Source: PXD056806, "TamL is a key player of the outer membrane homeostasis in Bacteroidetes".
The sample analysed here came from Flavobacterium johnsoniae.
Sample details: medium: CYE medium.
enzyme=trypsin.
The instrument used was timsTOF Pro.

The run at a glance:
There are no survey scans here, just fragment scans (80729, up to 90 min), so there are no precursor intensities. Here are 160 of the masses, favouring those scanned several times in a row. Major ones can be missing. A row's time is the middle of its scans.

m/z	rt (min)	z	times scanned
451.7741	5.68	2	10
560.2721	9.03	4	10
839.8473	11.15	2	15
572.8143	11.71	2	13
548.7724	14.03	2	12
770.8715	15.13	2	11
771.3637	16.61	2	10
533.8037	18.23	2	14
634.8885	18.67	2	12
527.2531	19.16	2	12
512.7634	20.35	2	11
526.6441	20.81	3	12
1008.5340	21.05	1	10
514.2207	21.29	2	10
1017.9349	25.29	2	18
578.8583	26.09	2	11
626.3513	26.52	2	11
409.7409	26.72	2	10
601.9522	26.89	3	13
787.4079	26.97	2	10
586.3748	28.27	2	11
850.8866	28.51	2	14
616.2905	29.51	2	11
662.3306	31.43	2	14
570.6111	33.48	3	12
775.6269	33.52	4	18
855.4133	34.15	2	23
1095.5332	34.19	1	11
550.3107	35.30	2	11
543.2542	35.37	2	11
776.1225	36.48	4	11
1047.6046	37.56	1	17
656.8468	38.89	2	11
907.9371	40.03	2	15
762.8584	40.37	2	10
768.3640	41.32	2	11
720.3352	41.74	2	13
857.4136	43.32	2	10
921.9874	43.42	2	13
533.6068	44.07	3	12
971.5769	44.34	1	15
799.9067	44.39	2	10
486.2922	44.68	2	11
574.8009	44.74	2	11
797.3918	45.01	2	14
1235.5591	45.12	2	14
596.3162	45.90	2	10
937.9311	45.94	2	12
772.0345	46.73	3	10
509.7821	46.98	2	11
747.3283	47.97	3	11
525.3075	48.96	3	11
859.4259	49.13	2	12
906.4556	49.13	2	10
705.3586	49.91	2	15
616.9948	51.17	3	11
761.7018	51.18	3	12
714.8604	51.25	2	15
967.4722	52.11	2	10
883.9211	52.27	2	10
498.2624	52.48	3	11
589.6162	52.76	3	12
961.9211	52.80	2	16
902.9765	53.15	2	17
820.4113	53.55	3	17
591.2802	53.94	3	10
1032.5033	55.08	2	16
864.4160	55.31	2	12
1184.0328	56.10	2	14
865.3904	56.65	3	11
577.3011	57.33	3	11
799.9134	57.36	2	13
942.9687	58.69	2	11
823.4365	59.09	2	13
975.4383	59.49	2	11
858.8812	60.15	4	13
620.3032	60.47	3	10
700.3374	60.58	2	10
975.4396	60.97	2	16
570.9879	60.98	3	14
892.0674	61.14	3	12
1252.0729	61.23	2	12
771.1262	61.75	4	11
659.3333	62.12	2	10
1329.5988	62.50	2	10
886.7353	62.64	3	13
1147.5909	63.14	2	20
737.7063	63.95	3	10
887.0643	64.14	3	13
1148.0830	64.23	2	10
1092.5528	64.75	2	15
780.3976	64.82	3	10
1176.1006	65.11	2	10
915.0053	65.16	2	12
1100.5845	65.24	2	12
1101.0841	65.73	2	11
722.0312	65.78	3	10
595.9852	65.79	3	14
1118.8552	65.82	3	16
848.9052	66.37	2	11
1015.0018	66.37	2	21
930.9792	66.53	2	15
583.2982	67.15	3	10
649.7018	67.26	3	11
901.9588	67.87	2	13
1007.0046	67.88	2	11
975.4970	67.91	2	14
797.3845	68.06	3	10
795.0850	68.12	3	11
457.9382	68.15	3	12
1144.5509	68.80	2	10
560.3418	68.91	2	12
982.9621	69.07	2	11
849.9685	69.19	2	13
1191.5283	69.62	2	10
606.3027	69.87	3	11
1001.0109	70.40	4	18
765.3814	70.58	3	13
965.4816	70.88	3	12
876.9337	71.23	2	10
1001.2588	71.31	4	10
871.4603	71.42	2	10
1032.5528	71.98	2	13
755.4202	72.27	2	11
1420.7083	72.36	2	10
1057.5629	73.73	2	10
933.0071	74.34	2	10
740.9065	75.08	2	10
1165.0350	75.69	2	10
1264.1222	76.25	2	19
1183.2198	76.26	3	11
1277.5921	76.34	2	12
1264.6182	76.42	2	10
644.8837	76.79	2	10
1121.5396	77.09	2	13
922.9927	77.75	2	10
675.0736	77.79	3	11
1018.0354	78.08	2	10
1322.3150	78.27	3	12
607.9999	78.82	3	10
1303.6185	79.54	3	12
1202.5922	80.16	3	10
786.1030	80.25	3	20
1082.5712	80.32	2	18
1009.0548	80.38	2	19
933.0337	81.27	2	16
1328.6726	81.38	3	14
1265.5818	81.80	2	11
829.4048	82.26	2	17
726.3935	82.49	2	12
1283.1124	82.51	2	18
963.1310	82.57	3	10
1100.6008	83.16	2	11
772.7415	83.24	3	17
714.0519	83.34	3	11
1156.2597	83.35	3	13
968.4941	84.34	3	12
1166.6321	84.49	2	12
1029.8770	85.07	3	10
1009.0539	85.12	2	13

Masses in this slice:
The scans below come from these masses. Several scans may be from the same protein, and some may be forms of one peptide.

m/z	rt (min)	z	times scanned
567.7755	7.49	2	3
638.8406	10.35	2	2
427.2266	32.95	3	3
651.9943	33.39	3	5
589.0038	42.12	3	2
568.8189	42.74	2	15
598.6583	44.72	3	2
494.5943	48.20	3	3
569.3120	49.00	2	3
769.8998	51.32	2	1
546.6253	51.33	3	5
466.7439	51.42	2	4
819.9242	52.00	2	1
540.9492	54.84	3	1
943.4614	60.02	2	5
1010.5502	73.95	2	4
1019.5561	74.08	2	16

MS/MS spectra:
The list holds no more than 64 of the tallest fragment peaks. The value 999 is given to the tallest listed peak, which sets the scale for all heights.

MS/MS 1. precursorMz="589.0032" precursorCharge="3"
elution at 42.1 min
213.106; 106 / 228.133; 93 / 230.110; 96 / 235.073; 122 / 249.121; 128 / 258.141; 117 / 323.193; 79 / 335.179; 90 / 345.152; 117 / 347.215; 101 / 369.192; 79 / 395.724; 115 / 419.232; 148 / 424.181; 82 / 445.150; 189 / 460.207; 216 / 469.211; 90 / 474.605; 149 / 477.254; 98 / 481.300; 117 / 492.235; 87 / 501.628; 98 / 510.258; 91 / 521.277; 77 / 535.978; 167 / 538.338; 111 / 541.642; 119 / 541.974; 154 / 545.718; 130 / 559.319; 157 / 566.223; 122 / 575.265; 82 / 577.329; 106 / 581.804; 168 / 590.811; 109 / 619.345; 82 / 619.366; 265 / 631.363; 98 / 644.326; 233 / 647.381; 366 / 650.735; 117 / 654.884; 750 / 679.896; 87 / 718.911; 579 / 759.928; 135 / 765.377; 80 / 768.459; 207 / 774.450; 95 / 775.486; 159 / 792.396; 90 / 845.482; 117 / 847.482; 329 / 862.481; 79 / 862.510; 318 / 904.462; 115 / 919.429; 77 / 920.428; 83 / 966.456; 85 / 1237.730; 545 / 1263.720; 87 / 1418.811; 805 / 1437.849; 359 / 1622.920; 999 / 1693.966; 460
Fragment matches:
mz,ion
647.381,y6
775.486,y7
862.510,y8
481.300,y9^2
1237.730,y11
619.366,y11^2
654.884,y12^2
718.911,y13^2
768.459,y14^2
1622.920,y15
541.642,y15^3
1693.966,y16
847.482,y16^2
230.110,b3
845.482,y8-NH3
1418.811,y13-H2O
759.928,y14-NH3^2
510.258,b6-H2O
228.133,int. VQ
541.974,y15^3 isotope
Call: AASVQAYLVSKGLKSSR
Confidence: very strong

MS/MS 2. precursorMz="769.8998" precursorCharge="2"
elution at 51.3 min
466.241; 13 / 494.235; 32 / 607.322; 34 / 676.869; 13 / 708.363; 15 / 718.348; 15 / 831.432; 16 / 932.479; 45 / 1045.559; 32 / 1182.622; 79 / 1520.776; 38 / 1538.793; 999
Fragment matches:
mz,ion
718.348,y6
831.432,y7
932.479,y8
1045.559,y9
1182.622,y10
676.869,y12^2
494.235,b5
607.322,b6
708.363,b7
466.241,a5
1538.793,prec
Call: GEGIHLTLNENSVR
Confidence: strong

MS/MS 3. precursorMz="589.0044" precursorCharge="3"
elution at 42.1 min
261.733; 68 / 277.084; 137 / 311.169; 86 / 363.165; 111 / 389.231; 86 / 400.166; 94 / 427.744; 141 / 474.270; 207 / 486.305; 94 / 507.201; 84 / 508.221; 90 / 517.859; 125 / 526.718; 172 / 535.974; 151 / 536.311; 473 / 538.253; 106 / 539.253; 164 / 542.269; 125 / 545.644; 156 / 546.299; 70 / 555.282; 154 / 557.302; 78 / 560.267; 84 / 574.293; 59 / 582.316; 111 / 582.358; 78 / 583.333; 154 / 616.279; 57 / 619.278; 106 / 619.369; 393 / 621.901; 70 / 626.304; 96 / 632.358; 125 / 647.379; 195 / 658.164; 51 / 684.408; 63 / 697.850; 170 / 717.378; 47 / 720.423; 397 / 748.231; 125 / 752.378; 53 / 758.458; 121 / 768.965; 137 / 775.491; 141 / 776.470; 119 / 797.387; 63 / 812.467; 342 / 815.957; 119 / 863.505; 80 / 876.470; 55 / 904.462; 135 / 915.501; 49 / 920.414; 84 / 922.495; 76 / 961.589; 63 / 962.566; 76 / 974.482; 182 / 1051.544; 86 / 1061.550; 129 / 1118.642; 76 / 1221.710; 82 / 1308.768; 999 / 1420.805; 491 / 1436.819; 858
Same precursor as scan 1 and at about the same time. Recurring here: that scan's y6, y7 and y11^2.
Fragment matches:
mz,ion
647.379,y6
775.491,y7
961.589,y9
619.369,y11^2
1308.768,y12
1436.819,y13
1118.642,b11
758.458,y7-NH3
311.169,b4-H2O
583.333,prec-NH3^3
363.165,int. QAY
Call: AASVQAYLVSKGLKSSR
Confidence: strong

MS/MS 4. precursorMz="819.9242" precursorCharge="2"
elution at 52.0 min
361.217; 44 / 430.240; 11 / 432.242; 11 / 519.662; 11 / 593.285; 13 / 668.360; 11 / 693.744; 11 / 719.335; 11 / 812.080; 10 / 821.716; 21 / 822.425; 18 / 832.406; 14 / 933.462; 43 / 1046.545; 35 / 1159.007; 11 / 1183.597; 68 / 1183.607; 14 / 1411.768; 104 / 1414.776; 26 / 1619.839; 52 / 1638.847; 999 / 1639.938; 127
Fragment matches:
mz,ion
361.217,y3
719.335,y6
832.406,y7
933.462,y8
1046.545,y9
1183.607,y10
668.360,y12-H2O^2
1638.847,prec
Call: VGEGIHLTLNEN(deam)SVR
Confidence: moderate
Could also be: VGEGIHLTLN(deam)ENSVR - very weak
Same sequence; the site is what is uncertain.

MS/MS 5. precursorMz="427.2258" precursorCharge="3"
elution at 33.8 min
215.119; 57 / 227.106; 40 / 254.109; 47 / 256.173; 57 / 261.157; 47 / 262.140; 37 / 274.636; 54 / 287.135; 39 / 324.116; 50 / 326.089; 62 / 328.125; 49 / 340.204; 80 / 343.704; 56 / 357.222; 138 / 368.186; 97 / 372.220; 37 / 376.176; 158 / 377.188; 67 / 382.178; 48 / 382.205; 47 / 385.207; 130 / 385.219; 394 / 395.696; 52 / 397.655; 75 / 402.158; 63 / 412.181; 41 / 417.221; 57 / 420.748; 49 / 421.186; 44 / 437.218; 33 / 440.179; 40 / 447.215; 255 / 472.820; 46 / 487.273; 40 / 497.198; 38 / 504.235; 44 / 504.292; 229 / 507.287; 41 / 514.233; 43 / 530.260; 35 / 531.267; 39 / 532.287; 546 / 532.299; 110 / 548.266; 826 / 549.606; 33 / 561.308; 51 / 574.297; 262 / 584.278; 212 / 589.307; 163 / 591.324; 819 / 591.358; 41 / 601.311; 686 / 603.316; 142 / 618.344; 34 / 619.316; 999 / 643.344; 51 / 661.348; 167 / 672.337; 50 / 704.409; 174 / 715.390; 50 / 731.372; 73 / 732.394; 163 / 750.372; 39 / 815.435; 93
Fragment matches:
mz,ion
262.140,y2
376.176,y3
447.215,y4
548.266,y5
274.636,y5^2
661.348,y6
256.173,b2
385.219,b3
532.287,b4
619.316,b5
732.394,b6
417.221,b7^2
530.260,y5-H2O
643.344,y6-H2O
504.235,y9-NH3^2
368.186,b3-NH3
601.311,b5-H2O
715.390,b6-NH3
815.435,b7-H2O
357.222,a3
504.292,a4
591.324,a5
704.409,a6
287.135,int. TAN
402.158,int. TAND
Call: RVEFSITANDK
Confidence: very strong

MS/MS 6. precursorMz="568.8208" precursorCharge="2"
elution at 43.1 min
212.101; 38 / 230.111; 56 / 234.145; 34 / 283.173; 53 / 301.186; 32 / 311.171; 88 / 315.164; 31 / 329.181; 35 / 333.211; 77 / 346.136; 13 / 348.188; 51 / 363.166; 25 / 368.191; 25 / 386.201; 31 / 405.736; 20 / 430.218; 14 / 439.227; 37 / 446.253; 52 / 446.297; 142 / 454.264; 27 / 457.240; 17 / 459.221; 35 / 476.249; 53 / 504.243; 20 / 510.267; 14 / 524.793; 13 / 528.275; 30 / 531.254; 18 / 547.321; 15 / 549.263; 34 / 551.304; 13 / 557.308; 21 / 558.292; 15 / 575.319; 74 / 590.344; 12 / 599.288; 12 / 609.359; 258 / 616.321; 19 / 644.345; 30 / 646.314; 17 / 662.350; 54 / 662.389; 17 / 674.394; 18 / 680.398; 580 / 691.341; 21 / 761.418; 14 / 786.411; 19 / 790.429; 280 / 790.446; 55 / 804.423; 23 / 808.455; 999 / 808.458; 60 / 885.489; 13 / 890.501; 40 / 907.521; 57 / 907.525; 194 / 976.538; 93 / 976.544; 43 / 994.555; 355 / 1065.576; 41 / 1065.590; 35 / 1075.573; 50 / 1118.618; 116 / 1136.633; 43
Compared with scan 1, this peptide measures about 628.36 Da lighter. The peaks in common include that scan's b3. Moved by the same mass: that scan's y8 to 234.145 (y2 here), y11 to 609.359 (y5 here), y15 to 994.555 (y9 here), y16 to 1065.590 (y10 here).
Fragment matches:
mz,ion
234.145,y2
333.211,y3
446.297,y4
609.359,y5
680.398,y6
808.455,y7
907.525,y8
454.264,y8^2
994.555,y9
1065.590,y10
230.111,b3
329.181,b4
457.240,b5
528.275,b6
691.341,b7
804.423,b8
662.389,y6-H2O
790.446,y7-H2O
890.501,y8-NH3
976.544,y9-H2O
212.101,b3-H2O
311.171,b4-H2O
439.227,b5-H2O
510.267,b6-H2O
786.411,b8-H2O
885.489,b9-H2O
301.186,a4
1136.633,prec
315.164,int. SVQ
348.188,int. AYL
363.166,int. QAY
386.201,int. ASVQ
476.249,int. QAYL
Call: AASVQAYLVSK
Confidence: very strong

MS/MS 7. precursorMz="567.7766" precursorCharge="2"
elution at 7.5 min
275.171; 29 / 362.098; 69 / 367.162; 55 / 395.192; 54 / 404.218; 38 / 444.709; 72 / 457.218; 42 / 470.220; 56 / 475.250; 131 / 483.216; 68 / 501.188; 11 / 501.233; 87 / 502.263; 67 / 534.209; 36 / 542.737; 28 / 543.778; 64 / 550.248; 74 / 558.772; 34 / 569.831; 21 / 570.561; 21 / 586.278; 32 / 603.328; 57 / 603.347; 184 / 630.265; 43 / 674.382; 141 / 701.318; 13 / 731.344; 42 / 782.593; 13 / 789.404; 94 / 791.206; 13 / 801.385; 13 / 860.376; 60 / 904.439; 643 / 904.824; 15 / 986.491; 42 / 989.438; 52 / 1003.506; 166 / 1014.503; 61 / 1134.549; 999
Fragment matches:
mz,ion
275.171,y3
404.218,y4
475.250,y5
603.347,y6
674.382,y7
789.404,y8
904.439,y9
1003.506,y10
502.263,y10^2
731.344,b7
860.376,b8
986.491,y10-NH3
558.772,prec-H2O^2
1134.549,prec
Call: MVN(deam)DAKAEAGK
Confidence: very strong

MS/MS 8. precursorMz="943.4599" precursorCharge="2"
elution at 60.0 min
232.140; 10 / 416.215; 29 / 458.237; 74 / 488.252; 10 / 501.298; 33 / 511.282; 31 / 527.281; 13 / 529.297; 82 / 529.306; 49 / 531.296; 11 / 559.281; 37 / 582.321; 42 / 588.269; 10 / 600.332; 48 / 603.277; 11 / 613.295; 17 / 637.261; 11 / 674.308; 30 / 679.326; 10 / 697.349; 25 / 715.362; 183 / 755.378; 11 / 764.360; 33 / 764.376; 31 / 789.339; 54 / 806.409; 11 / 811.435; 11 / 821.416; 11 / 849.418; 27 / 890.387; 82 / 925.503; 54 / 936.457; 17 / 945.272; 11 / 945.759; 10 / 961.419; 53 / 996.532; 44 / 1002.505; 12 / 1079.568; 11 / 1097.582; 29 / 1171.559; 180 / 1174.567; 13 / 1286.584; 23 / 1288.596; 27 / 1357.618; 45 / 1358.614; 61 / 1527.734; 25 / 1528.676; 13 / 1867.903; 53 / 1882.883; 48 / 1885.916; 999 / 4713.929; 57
Fragment matches:
mz,ion
232.140,y2
458.237,y4
559.281,y5
674.308,y6
789.339,y7
890.387,y8
961.419,y9
1171.559,y11
1286.584,y12
1357.618,y13
1527.734,y15
764.360,y15^2
849.418,y17^2
416.215,b5
529.297,b6
600.332,b7
715.362,b8
925.503,b10
996.532,b11
1097.582,b12
511.282,b6-H2O
582.321,b7-H2O
697.349,b8-H2O
1079.568,b12-H2O
1885.916,prec
1358.614,y13 isotope
Call: TSGLGIADPIATN(deam)DTPEGR
Confidence: very strong

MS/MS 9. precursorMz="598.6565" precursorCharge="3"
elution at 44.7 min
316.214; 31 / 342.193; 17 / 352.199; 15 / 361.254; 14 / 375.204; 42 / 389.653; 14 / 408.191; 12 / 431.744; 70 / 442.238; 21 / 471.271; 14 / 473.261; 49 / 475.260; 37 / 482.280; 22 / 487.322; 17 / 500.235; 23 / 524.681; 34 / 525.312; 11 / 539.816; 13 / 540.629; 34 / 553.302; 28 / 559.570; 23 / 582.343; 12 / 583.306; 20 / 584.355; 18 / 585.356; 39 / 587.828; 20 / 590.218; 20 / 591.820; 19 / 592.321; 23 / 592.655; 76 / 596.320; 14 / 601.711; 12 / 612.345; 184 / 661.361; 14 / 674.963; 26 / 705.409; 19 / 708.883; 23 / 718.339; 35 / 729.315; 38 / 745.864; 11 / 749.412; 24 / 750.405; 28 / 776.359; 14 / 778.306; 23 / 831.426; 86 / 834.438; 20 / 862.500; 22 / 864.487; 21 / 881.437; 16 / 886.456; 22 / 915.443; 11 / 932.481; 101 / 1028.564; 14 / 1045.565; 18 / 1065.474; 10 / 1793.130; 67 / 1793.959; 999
Against scan 2, this peptide measures about 255.16 Da heavier. Shared peaks include scan 2's y6, y7, y8 and y9. Shifted by that mass: scan 2's b5 to 749.412 (b7 here), b6 to 862.500 (b8 here).
Fragment matches:
mz,ion
475.260,y4
718.339,y6
831.426,y7
932.481,y8
1045.565,y9
591.820,y10^2
442.238,b4
612.345,b6
749.412,b7
375.204,b7^2
862.500,b8
431.744,b8^2
482.280,b9^2
915.443,y8-NH3
583.306,y10-NH3^2
473.261,b9-H2O^2
584.355,a6
592.655,prec-H2O^3
1793.959,prec
352.199,int. HLT
592.321,y10^2 isotope
Call: RVGEGIHLTLNENSVR
Confidence: strong

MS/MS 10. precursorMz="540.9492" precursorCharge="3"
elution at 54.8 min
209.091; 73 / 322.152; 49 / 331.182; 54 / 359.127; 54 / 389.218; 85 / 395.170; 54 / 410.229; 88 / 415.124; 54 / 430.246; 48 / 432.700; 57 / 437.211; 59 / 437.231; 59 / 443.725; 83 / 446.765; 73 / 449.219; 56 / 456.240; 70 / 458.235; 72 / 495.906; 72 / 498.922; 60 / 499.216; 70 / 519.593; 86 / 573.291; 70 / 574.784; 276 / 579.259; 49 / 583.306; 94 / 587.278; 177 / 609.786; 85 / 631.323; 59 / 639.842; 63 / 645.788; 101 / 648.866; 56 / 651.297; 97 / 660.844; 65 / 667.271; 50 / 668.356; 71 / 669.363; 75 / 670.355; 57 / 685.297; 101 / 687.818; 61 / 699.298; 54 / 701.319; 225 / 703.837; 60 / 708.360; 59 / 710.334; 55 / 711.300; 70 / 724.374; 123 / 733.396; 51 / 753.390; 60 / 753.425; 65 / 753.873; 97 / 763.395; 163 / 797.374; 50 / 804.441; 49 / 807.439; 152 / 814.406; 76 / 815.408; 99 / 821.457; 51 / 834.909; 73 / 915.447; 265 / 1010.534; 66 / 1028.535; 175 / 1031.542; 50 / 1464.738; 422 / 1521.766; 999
Fragment matches:
mz,ion
458.235,y4
587.278,y5
701.319,y6
814.406,y7
915.447,y8
1028.535,y9
583.306,y10^2
639.842,y11^2
668.356,y12^2
1464.738,y13
1521.766,y14
456.240,b5
807.439,b8
797.374,y7-NH3
449.219,y8-H2O^2
1010.534,y9-H2O
574.784,y10-NH3^2
631.323,y11-NH3^2
573.291,b11-H2O^2
437.211,int. EGIH
Call: VGEGIHLTLNEN(-nh3)SVR
Confidence: moderate

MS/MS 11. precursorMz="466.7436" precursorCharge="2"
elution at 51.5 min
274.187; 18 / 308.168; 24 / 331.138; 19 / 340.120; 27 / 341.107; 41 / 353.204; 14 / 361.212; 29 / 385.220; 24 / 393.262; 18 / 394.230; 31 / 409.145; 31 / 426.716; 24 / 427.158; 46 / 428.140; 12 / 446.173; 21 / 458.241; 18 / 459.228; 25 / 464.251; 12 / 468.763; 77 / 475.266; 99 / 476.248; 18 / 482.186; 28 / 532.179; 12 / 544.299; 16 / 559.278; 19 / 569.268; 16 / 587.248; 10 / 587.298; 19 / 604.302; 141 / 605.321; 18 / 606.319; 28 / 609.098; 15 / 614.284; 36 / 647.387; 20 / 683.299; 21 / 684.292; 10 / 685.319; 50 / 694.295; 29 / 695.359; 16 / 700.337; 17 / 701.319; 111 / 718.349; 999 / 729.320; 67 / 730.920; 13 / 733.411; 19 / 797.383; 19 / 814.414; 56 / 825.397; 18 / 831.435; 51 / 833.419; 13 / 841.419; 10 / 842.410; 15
Relative to scan 9, this peptide measures about 861.48 Da lighter. Shared peaks include scan 9's y4, y6 and y7.
Fragment matches:
mz,ion
274.187,y2
361.212,y3
475.266,y4
604.302,y5
718.349,y6
831.435,y7
458.241,y4-NH3
700.337,y6-H2O
701.319,y6-NH3
814.414,y7-NH3
Call: TLNENSVR
Confidence: very strong

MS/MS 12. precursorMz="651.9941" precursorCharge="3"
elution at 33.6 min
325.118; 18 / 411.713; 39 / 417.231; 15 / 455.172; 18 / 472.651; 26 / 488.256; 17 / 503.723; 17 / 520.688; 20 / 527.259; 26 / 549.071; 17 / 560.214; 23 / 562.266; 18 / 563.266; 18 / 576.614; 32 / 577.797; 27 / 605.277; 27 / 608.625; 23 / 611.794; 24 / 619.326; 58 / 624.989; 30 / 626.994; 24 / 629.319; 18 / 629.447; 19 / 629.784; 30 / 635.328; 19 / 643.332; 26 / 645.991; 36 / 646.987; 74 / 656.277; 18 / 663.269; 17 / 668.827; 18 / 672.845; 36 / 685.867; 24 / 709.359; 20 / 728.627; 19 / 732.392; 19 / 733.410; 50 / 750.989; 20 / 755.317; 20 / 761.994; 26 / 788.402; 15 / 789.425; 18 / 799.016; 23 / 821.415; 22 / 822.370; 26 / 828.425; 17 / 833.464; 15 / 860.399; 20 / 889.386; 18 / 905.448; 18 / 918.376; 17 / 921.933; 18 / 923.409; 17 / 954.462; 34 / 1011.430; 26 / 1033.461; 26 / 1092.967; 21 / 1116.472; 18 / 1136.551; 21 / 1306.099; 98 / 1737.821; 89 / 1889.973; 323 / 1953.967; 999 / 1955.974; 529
Against scan 5, the neutral mass is about 674.30 Da heavier. Recurring here: that scan's b5, b6 and b7^2. Moved by the same mass, divided by the ion's charge: that scan's y5^2 to 611.794 (y11^2 here).
Fragment matches:
mz,ion
821.415,y7
611.794,y11^2
619.326,b5
732.392,b6
833.464,b7
417.231,b7^2
1033.461,y9-NH3
860.399,b15-NH3^2
645.991,prec-H2O^3
1953.967,prec
Call: RVEFSITANDKM(ox)VNDAK
Confidence: strong

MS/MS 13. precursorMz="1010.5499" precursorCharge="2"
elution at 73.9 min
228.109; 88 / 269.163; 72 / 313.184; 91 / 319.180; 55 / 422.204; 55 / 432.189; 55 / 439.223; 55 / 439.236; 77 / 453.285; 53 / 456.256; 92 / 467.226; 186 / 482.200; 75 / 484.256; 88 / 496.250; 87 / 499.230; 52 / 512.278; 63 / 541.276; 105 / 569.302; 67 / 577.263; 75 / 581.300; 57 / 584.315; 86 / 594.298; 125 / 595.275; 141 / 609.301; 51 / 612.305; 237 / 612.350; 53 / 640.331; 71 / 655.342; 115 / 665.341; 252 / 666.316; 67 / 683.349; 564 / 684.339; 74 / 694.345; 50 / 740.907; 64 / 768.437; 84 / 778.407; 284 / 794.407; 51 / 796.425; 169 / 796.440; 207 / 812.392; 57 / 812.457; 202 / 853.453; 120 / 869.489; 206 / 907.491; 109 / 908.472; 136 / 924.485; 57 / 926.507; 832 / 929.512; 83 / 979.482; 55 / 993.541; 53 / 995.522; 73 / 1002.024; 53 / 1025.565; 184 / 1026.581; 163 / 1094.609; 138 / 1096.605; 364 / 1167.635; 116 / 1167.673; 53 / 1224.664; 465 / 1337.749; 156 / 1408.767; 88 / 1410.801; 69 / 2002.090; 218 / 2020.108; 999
Fragment matches:
mz,ion
812.457,y9
869.489,y10
926.507,y11
1025.565,y12
1096.605,y13
1167.635,y14
1224.664,y15
1337.749,y16
1408.767,y17
484.256,b6
541.276,b7
612.305,b8
683.349,b9
796.425,b10
853.453,b11
924.485,b12
995.522,b13
1094.609,b14
467.226,b6-NH3
594.298,b8-H2O
595.275,b8-NH3
665.341,b9-H2O
666.316,b9-NH3
778.407,b10-H2O
456.256,a6
584.315,a8
768.437,a10
1002.024,prec-NH3^2
313.184,int. AALG
Call: GGNAALGAAIGAAVGGGT(-h2o)GALIGNK
Confidence: very weak

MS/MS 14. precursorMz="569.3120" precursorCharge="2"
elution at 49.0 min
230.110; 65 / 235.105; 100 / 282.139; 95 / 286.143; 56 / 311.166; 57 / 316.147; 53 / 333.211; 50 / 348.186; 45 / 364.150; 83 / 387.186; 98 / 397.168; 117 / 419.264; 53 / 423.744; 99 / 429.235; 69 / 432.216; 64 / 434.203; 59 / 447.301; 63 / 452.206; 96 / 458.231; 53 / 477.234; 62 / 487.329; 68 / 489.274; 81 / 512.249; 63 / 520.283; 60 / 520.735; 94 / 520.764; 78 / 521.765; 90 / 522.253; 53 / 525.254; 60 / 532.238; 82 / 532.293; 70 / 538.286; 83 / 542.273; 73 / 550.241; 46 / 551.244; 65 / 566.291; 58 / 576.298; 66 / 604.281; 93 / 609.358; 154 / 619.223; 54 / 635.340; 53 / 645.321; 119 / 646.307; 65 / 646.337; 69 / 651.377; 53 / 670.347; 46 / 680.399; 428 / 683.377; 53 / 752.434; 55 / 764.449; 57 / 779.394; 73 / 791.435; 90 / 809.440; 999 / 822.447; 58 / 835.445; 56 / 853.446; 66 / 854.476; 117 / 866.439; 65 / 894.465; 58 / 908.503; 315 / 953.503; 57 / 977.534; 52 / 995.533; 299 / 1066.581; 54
Against scan 6, this peptide measures about 0.98 Da heavier. The peaks in common include that scan's b3, y3, y5 and y6. Moved by the same mass: that scan's b5 to 458.231, y7 to 809.440, y8 to 908.503, y9 to 995.533, y10 to 1066.581.
Fragment matches:
mz,ion
333.211,y3
609.358,y5
680.399,y6
809.440,y7
908.503,y8
995.533,y9
1066.581,y10
230.110,b3
458.231,b5
791.435,y7-H2O
977.534,y9-H2O
489.274,y9-H2O^2
311.166,b4-H2O
235.105,int. AY
316.147,int. SVQ(deam)
364.150,int. Q(deam)AY
387.186,int. ASVQ(deam)
477.234,int. Q(deam)AYL
Call: AASVQ(deam)AYLVSK
Confidence: very strong

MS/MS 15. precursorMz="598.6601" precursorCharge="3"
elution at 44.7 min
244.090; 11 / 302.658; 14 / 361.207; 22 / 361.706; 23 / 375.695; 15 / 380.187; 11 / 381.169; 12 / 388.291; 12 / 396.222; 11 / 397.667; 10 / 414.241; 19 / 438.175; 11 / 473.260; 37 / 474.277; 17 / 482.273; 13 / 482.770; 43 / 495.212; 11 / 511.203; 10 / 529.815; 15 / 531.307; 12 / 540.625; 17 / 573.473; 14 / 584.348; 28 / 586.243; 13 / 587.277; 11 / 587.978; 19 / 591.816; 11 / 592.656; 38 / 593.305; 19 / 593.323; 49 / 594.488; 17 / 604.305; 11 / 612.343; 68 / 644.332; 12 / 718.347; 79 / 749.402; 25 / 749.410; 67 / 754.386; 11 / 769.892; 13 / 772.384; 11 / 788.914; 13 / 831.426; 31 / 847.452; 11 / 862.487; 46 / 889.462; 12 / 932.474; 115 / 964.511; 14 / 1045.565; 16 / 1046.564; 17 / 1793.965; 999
The same precursor as scan 9 and at about the same time. The peaks in common include scan 9's b7, b8, b9^2, y6, y7, y8, y9 and y10^2.
Fragment matches:
mz,ion
604.305,y5
302.658,y5^2
718.347,y6
831.426,y7
932.474,y8
1045.565,y9
591.816,y10^2
769.892,y14^2
612.343,b6
749.402,b7
862.487,b8
482.273,b9^2
587.277,y5-NH3
473.260,b9-H2O^2
529.815,b10-H2O^2
584.348,a6
592.656,prec-H2O^3
1793.965,prec
244.090,int. GEG
1046.564,y9 isotope
Call: RVGEGIHLTLNENSVR
Confidence: strong

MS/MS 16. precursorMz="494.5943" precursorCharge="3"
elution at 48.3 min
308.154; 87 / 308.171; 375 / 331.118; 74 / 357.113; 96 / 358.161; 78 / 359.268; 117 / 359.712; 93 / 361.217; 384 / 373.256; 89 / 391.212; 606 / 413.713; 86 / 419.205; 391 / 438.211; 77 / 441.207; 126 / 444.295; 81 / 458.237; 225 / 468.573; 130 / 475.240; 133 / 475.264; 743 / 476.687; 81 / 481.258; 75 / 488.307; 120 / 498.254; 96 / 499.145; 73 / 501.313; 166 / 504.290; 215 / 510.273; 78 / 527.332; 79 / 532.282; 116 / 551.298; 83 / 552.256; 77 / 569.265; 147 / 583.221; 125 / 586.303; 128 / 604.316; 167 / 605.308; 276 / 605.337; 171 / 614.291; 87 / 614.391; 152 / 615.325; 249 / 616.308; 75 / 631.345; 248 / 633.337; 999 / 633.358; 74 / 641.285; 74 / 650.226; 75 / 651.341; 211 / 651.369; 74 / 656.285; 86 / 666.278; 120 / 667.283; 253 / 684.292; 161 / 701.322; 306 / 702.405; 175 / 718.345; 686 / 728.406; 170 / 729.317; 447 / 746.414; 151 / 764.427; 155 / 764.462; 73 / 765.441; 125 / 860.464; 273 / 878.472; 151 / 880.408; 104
Against scan 11, the neutral mass is about 549.29 Da heavier. Shared peaks include scan 11's y3, y4, y5 and y6.
Fragment matches:
mz,ion
361.217,y3
475.264,y4
604.316,y5
718.345,y6
651.341,b6
764.427,b7
878.472,b8
458.237,y4-NH3
586.303,y5-H2O
701.322,y6-NH3
419.205,b4-H2O
532.282,b5-H2O
633.337,b6-H2O
746.414,b7-H2O
860.464,b8-H2O
308.171,int. GIH
Call: EGIHLTLNENSVR
Confidence: strong

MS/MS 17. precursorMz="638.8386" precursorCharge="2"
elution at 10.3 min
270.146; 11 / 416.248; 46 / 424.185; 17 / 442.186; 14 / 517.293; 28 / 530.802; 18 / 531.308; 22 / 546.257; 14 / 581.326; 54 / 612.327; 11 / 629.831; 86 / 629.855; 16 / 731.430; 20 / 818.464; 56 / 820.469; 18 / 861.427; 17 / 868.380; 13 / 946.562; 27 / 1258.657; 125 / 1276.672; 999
Fragment matches:
mz,ion
416.248,y4
517.293,y5
731.430,y7
818.464,y8
946.562,y9
530.802,y10^2
581.326,y11^2
546.257,b5
861.427,b8
442.186,b4-NH3
629.831,prec-H2O^2
1276.672,prec
270.146,int. PTA
531.308,y10^2 isotope
Call: DTNKSTLTPTAK
Confidence: very strong

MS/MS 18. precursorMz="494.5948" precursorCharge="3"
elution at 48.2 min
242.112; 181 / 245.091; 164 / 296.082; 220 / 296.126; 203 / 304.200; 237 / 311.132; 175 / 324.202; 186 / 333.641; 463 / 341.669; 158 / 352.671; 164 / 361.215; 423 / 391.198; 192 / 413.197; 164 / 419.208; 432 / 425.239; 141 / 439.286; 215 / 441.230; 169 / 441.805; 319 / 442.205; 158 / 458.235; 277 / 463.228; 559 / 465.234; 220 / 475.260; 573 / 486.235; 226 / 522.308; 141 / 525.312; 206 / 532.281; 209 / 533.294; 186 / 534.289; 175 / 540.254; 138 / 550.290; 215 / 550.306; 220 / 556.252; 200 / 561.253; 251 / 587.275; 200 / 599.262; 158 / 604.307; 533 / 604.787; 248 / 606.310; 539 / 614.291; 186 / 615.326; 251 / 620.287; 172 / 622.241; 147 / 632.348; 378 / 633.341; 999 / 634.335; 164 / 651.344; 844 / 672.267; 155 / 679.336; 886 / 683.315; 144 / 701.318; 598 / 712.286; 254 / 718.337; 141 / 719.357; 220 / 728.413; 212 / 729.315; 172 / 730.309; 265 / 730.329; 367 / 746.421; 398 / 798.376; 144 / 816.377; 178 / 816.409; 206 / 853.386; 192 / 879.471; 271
Same precursor as scan 16 and at about the same time. Shared peaks include scan 16's b6, y3, y4, y5 and y6.
Fragment matches:
mz,ion
361.215,y3
475.260,y4
604.307,y5
718.337,y6
550.290,b5
651.344,b6
604.787,b11^2
458.235,y4-NH3
587.275,y5-NH3
701.318,y6-NH3
419.208,b4-H2O
532.281,b5-H2O
633.341,b6-H2O
746.421,b7-H2O
Call: EGIHLTLNENSVR
Confidence: very strong

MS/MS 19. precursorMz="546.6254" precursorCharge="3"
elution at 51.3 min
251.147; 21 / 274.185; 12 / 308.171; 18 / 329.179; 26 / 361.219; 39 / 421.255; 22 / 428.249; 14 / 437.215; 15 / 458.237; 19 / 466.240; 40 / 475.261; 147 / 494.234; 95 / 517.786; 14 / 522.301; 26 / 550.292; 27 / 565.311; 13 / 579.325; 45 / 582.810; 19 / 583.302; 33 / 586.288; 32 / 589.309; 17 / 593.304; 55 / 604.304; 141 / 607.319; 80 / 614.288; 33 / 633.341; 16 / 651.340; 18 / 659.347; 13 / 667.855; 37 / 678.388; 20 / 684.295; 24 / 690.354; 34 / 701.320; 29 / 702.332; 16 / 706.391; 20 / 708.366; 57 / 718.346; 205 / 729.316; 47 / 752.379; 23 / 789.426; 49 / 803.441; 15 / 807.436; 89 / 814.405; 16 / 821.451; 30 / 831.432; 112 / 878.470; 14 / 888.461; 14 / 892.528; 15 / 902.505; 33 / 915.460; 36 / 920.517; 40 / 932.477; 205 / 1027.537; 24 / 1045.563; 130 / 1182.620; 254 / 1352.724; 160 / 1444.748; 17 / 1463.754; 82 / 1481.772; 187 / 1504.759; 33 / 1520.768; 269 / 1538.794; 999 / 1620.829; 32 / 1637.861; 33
Against scan 2, this peptide measures about 99.07 Da heavier. Shared peaks include that scan's y6, y7, y8, y9 and y10. Moved by the same mass: that scan's b5 to 593.304 (b6 here), b6 to 706.391 (b7 here), b7 to 807.436 (b8 here).
Fragment matches:
mz,ion
274.185,y2
361.219,y3
475.261,y4
604.304,y5
718.346,y6
831.432,y7
932.477,y8
1045.563,y9
1182.620,y10
1352.724,y12
1481.772,y13
1538.794,y14
593.304,b6
706.391,b7
807.436,b8
920.517,b9
517.786,b10^2
1463.754,b14
458.237,y4-NH3
586.288,y5-H2O
701.320,y6-NH3
814.405,y7-NH3
915.460,y8-NH3
582.810,y10-H2O^2
583.302,y10-NH3^2
667.855,y12-H2O^2
1520.768,y14-H2O
789.426,b8-H2O
902.505,b9-H2O
565.311,a6
678.388,a7
892.528,a9
1637.861,prec
308.171,int. GIH
329.179,int. TLN
421.255,int. GIHL
437.215,int. EGIH
Call: VGEGIHLTLNENSVR
Confidence: very strong

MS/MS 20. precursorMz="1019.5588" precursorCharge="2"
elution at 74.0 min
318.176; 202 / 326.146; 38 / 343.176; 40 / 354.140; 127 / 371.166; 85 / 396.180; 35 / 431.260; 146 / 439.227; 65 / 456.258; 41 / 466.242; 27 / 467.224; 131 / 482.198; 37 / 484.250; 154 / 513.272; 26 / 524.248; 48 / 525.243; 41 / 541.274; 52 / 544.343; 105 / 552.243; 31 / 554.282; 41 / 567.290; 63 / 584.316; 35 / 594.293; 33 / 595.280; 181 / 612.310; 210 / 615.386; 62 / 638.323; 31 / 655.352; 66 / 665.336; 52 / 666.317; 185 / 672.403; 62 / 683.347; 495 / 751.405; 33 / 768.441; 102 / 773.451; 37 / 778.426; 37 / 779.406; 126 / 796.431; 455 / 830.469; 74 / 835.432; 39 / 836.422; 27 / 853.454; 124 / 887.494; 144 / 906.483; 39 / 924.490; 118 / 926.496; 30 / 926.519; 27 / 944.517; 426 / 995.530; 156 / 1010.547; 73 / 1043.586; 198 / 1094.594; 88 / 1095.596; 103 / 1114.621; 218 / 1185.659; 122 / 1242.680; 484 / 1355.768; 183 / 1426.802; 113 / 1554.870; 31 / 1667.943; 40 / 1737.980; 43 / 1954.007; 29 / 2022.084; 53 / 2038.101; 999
Fragment matches:
mz,ion
318.176,y3
431.260,y4
544.343,y5
615.386,y6
672.403,y7
773.451,y8
830.469,y9
887.494,y10
944.517,y11
1043.586,y12
1114.621,y13
1185.659,y14
1242.680,y15
1355.768,y16
1426.802,y17
1554.870,y19
1667.943,y20
371.166,b5
484.250,b6
541.274,b7
612.310,b8
683.347,b9
796.431,b10
853.454,b11
924.490,b12
995.530,b13
1094.594,b14
926.496,y11-H2O
354.140,b5-NH3
466.242,b6-H2O
467.224,b6-NH3
524.248,b7-NH3
594.293,b8-H2O
595.280,b8-NH3
665.336,b9-H2O
666.317,b9-NH3
778.426,b10-H2O
779.406,b10-NH3
836.422,b11-NH3
906.483,b12-H2O
456.258,a6
584.316,a8
655.352,a9
768.441,a10
1010.547,prec-H2O^2
2038.101,prec
1095.596,b14 isotope
Call: GGNAALGAAIGAAVGGGTGALIGNK
Confidence: very strong

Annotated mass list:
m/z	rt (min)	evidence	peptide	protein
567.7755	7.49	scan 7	MVN(deam)DAKAEAGK	OmpA/MotB domain protein (A5FNC8)
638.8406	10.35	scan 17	DTNKSTLTPTAK	OmpA/MotB domain protein (A5FNC8)
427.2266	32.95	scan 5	RVEFSITANDK	OmpA/MotB domain protein (A5FNC8)
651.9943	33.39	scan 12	RVEFSITANDKM(ox)VNDAK	OmpA/MotB domain protein (A5FNC8)
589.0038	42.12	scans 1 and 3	AASVQAYLVSKGLKSSR	OmpA/MotB domain protein (A5FNC8)
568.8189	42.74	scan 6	AASVQAYLVSK	OmpA/MotB domain protein (A5FNC8)
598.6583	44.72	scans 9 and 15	RVGEGIHLTLNENSVR	OmpA/MotB domain protein (A5FNC8)
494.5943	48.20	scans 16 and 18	EGIHLTLNENSVR	OmpA/MotB domain protein (A5FNC8)
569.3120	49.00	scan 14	AASVQ(deam)AYLVSK	OmpA/MotB domain protein (A5FNC8)
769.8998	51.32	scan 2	GEGIHLTLNENSVR	OmpA/MotB domain protein (A5FNC8)
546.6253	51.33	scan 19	VGEGIHLTLNENSVR	OmpA/MotB domain protein (A5FNC8)
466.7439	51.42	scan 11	TLNENSVR	OmpA/MotB domain protein (A5FNC8)
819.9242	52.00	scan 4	VGEGIHLTLNEN(deam)SVR (site uncertain)	OmpA/MotB domain protein (A5FNC8)
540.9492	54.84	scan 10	VGEGIHLTLNEN(-nh3)SVR (uncertain)	OmpA/MotB domain protein (A5FNC8), if the peptide is right
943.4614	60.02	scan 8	TSGLGIADPIATN(deam)DTPEGR	OmpA/MotB domain protein (A5FNC8)
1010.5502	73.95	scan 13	GGNAALGAAIGAAVGGGT(-h2o)GALIGNK (only a guess)	OmpA/MotB domain protein (A5FNC8), if the peptide is right
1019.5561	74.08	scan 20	GGNAALGAAIGAAVGGGTGALIGNK	OmpA/MotB domain protein (A5FNC8)

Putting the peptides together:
- Scans 1, 2, 3, 4, 5, 6, 7, 8, 9, 11, 12, 14, 15, 16, 17, 18, 19 and 20: 13 peptides of OmpA/MotB domain protein (Fjoh_0258, A5FNC8). These scans cover residues 56-80, 99-114, 116-127, 168-184, 187-205 and 210-231 of its 231 residues. Scans 10 and 13 may belong here too.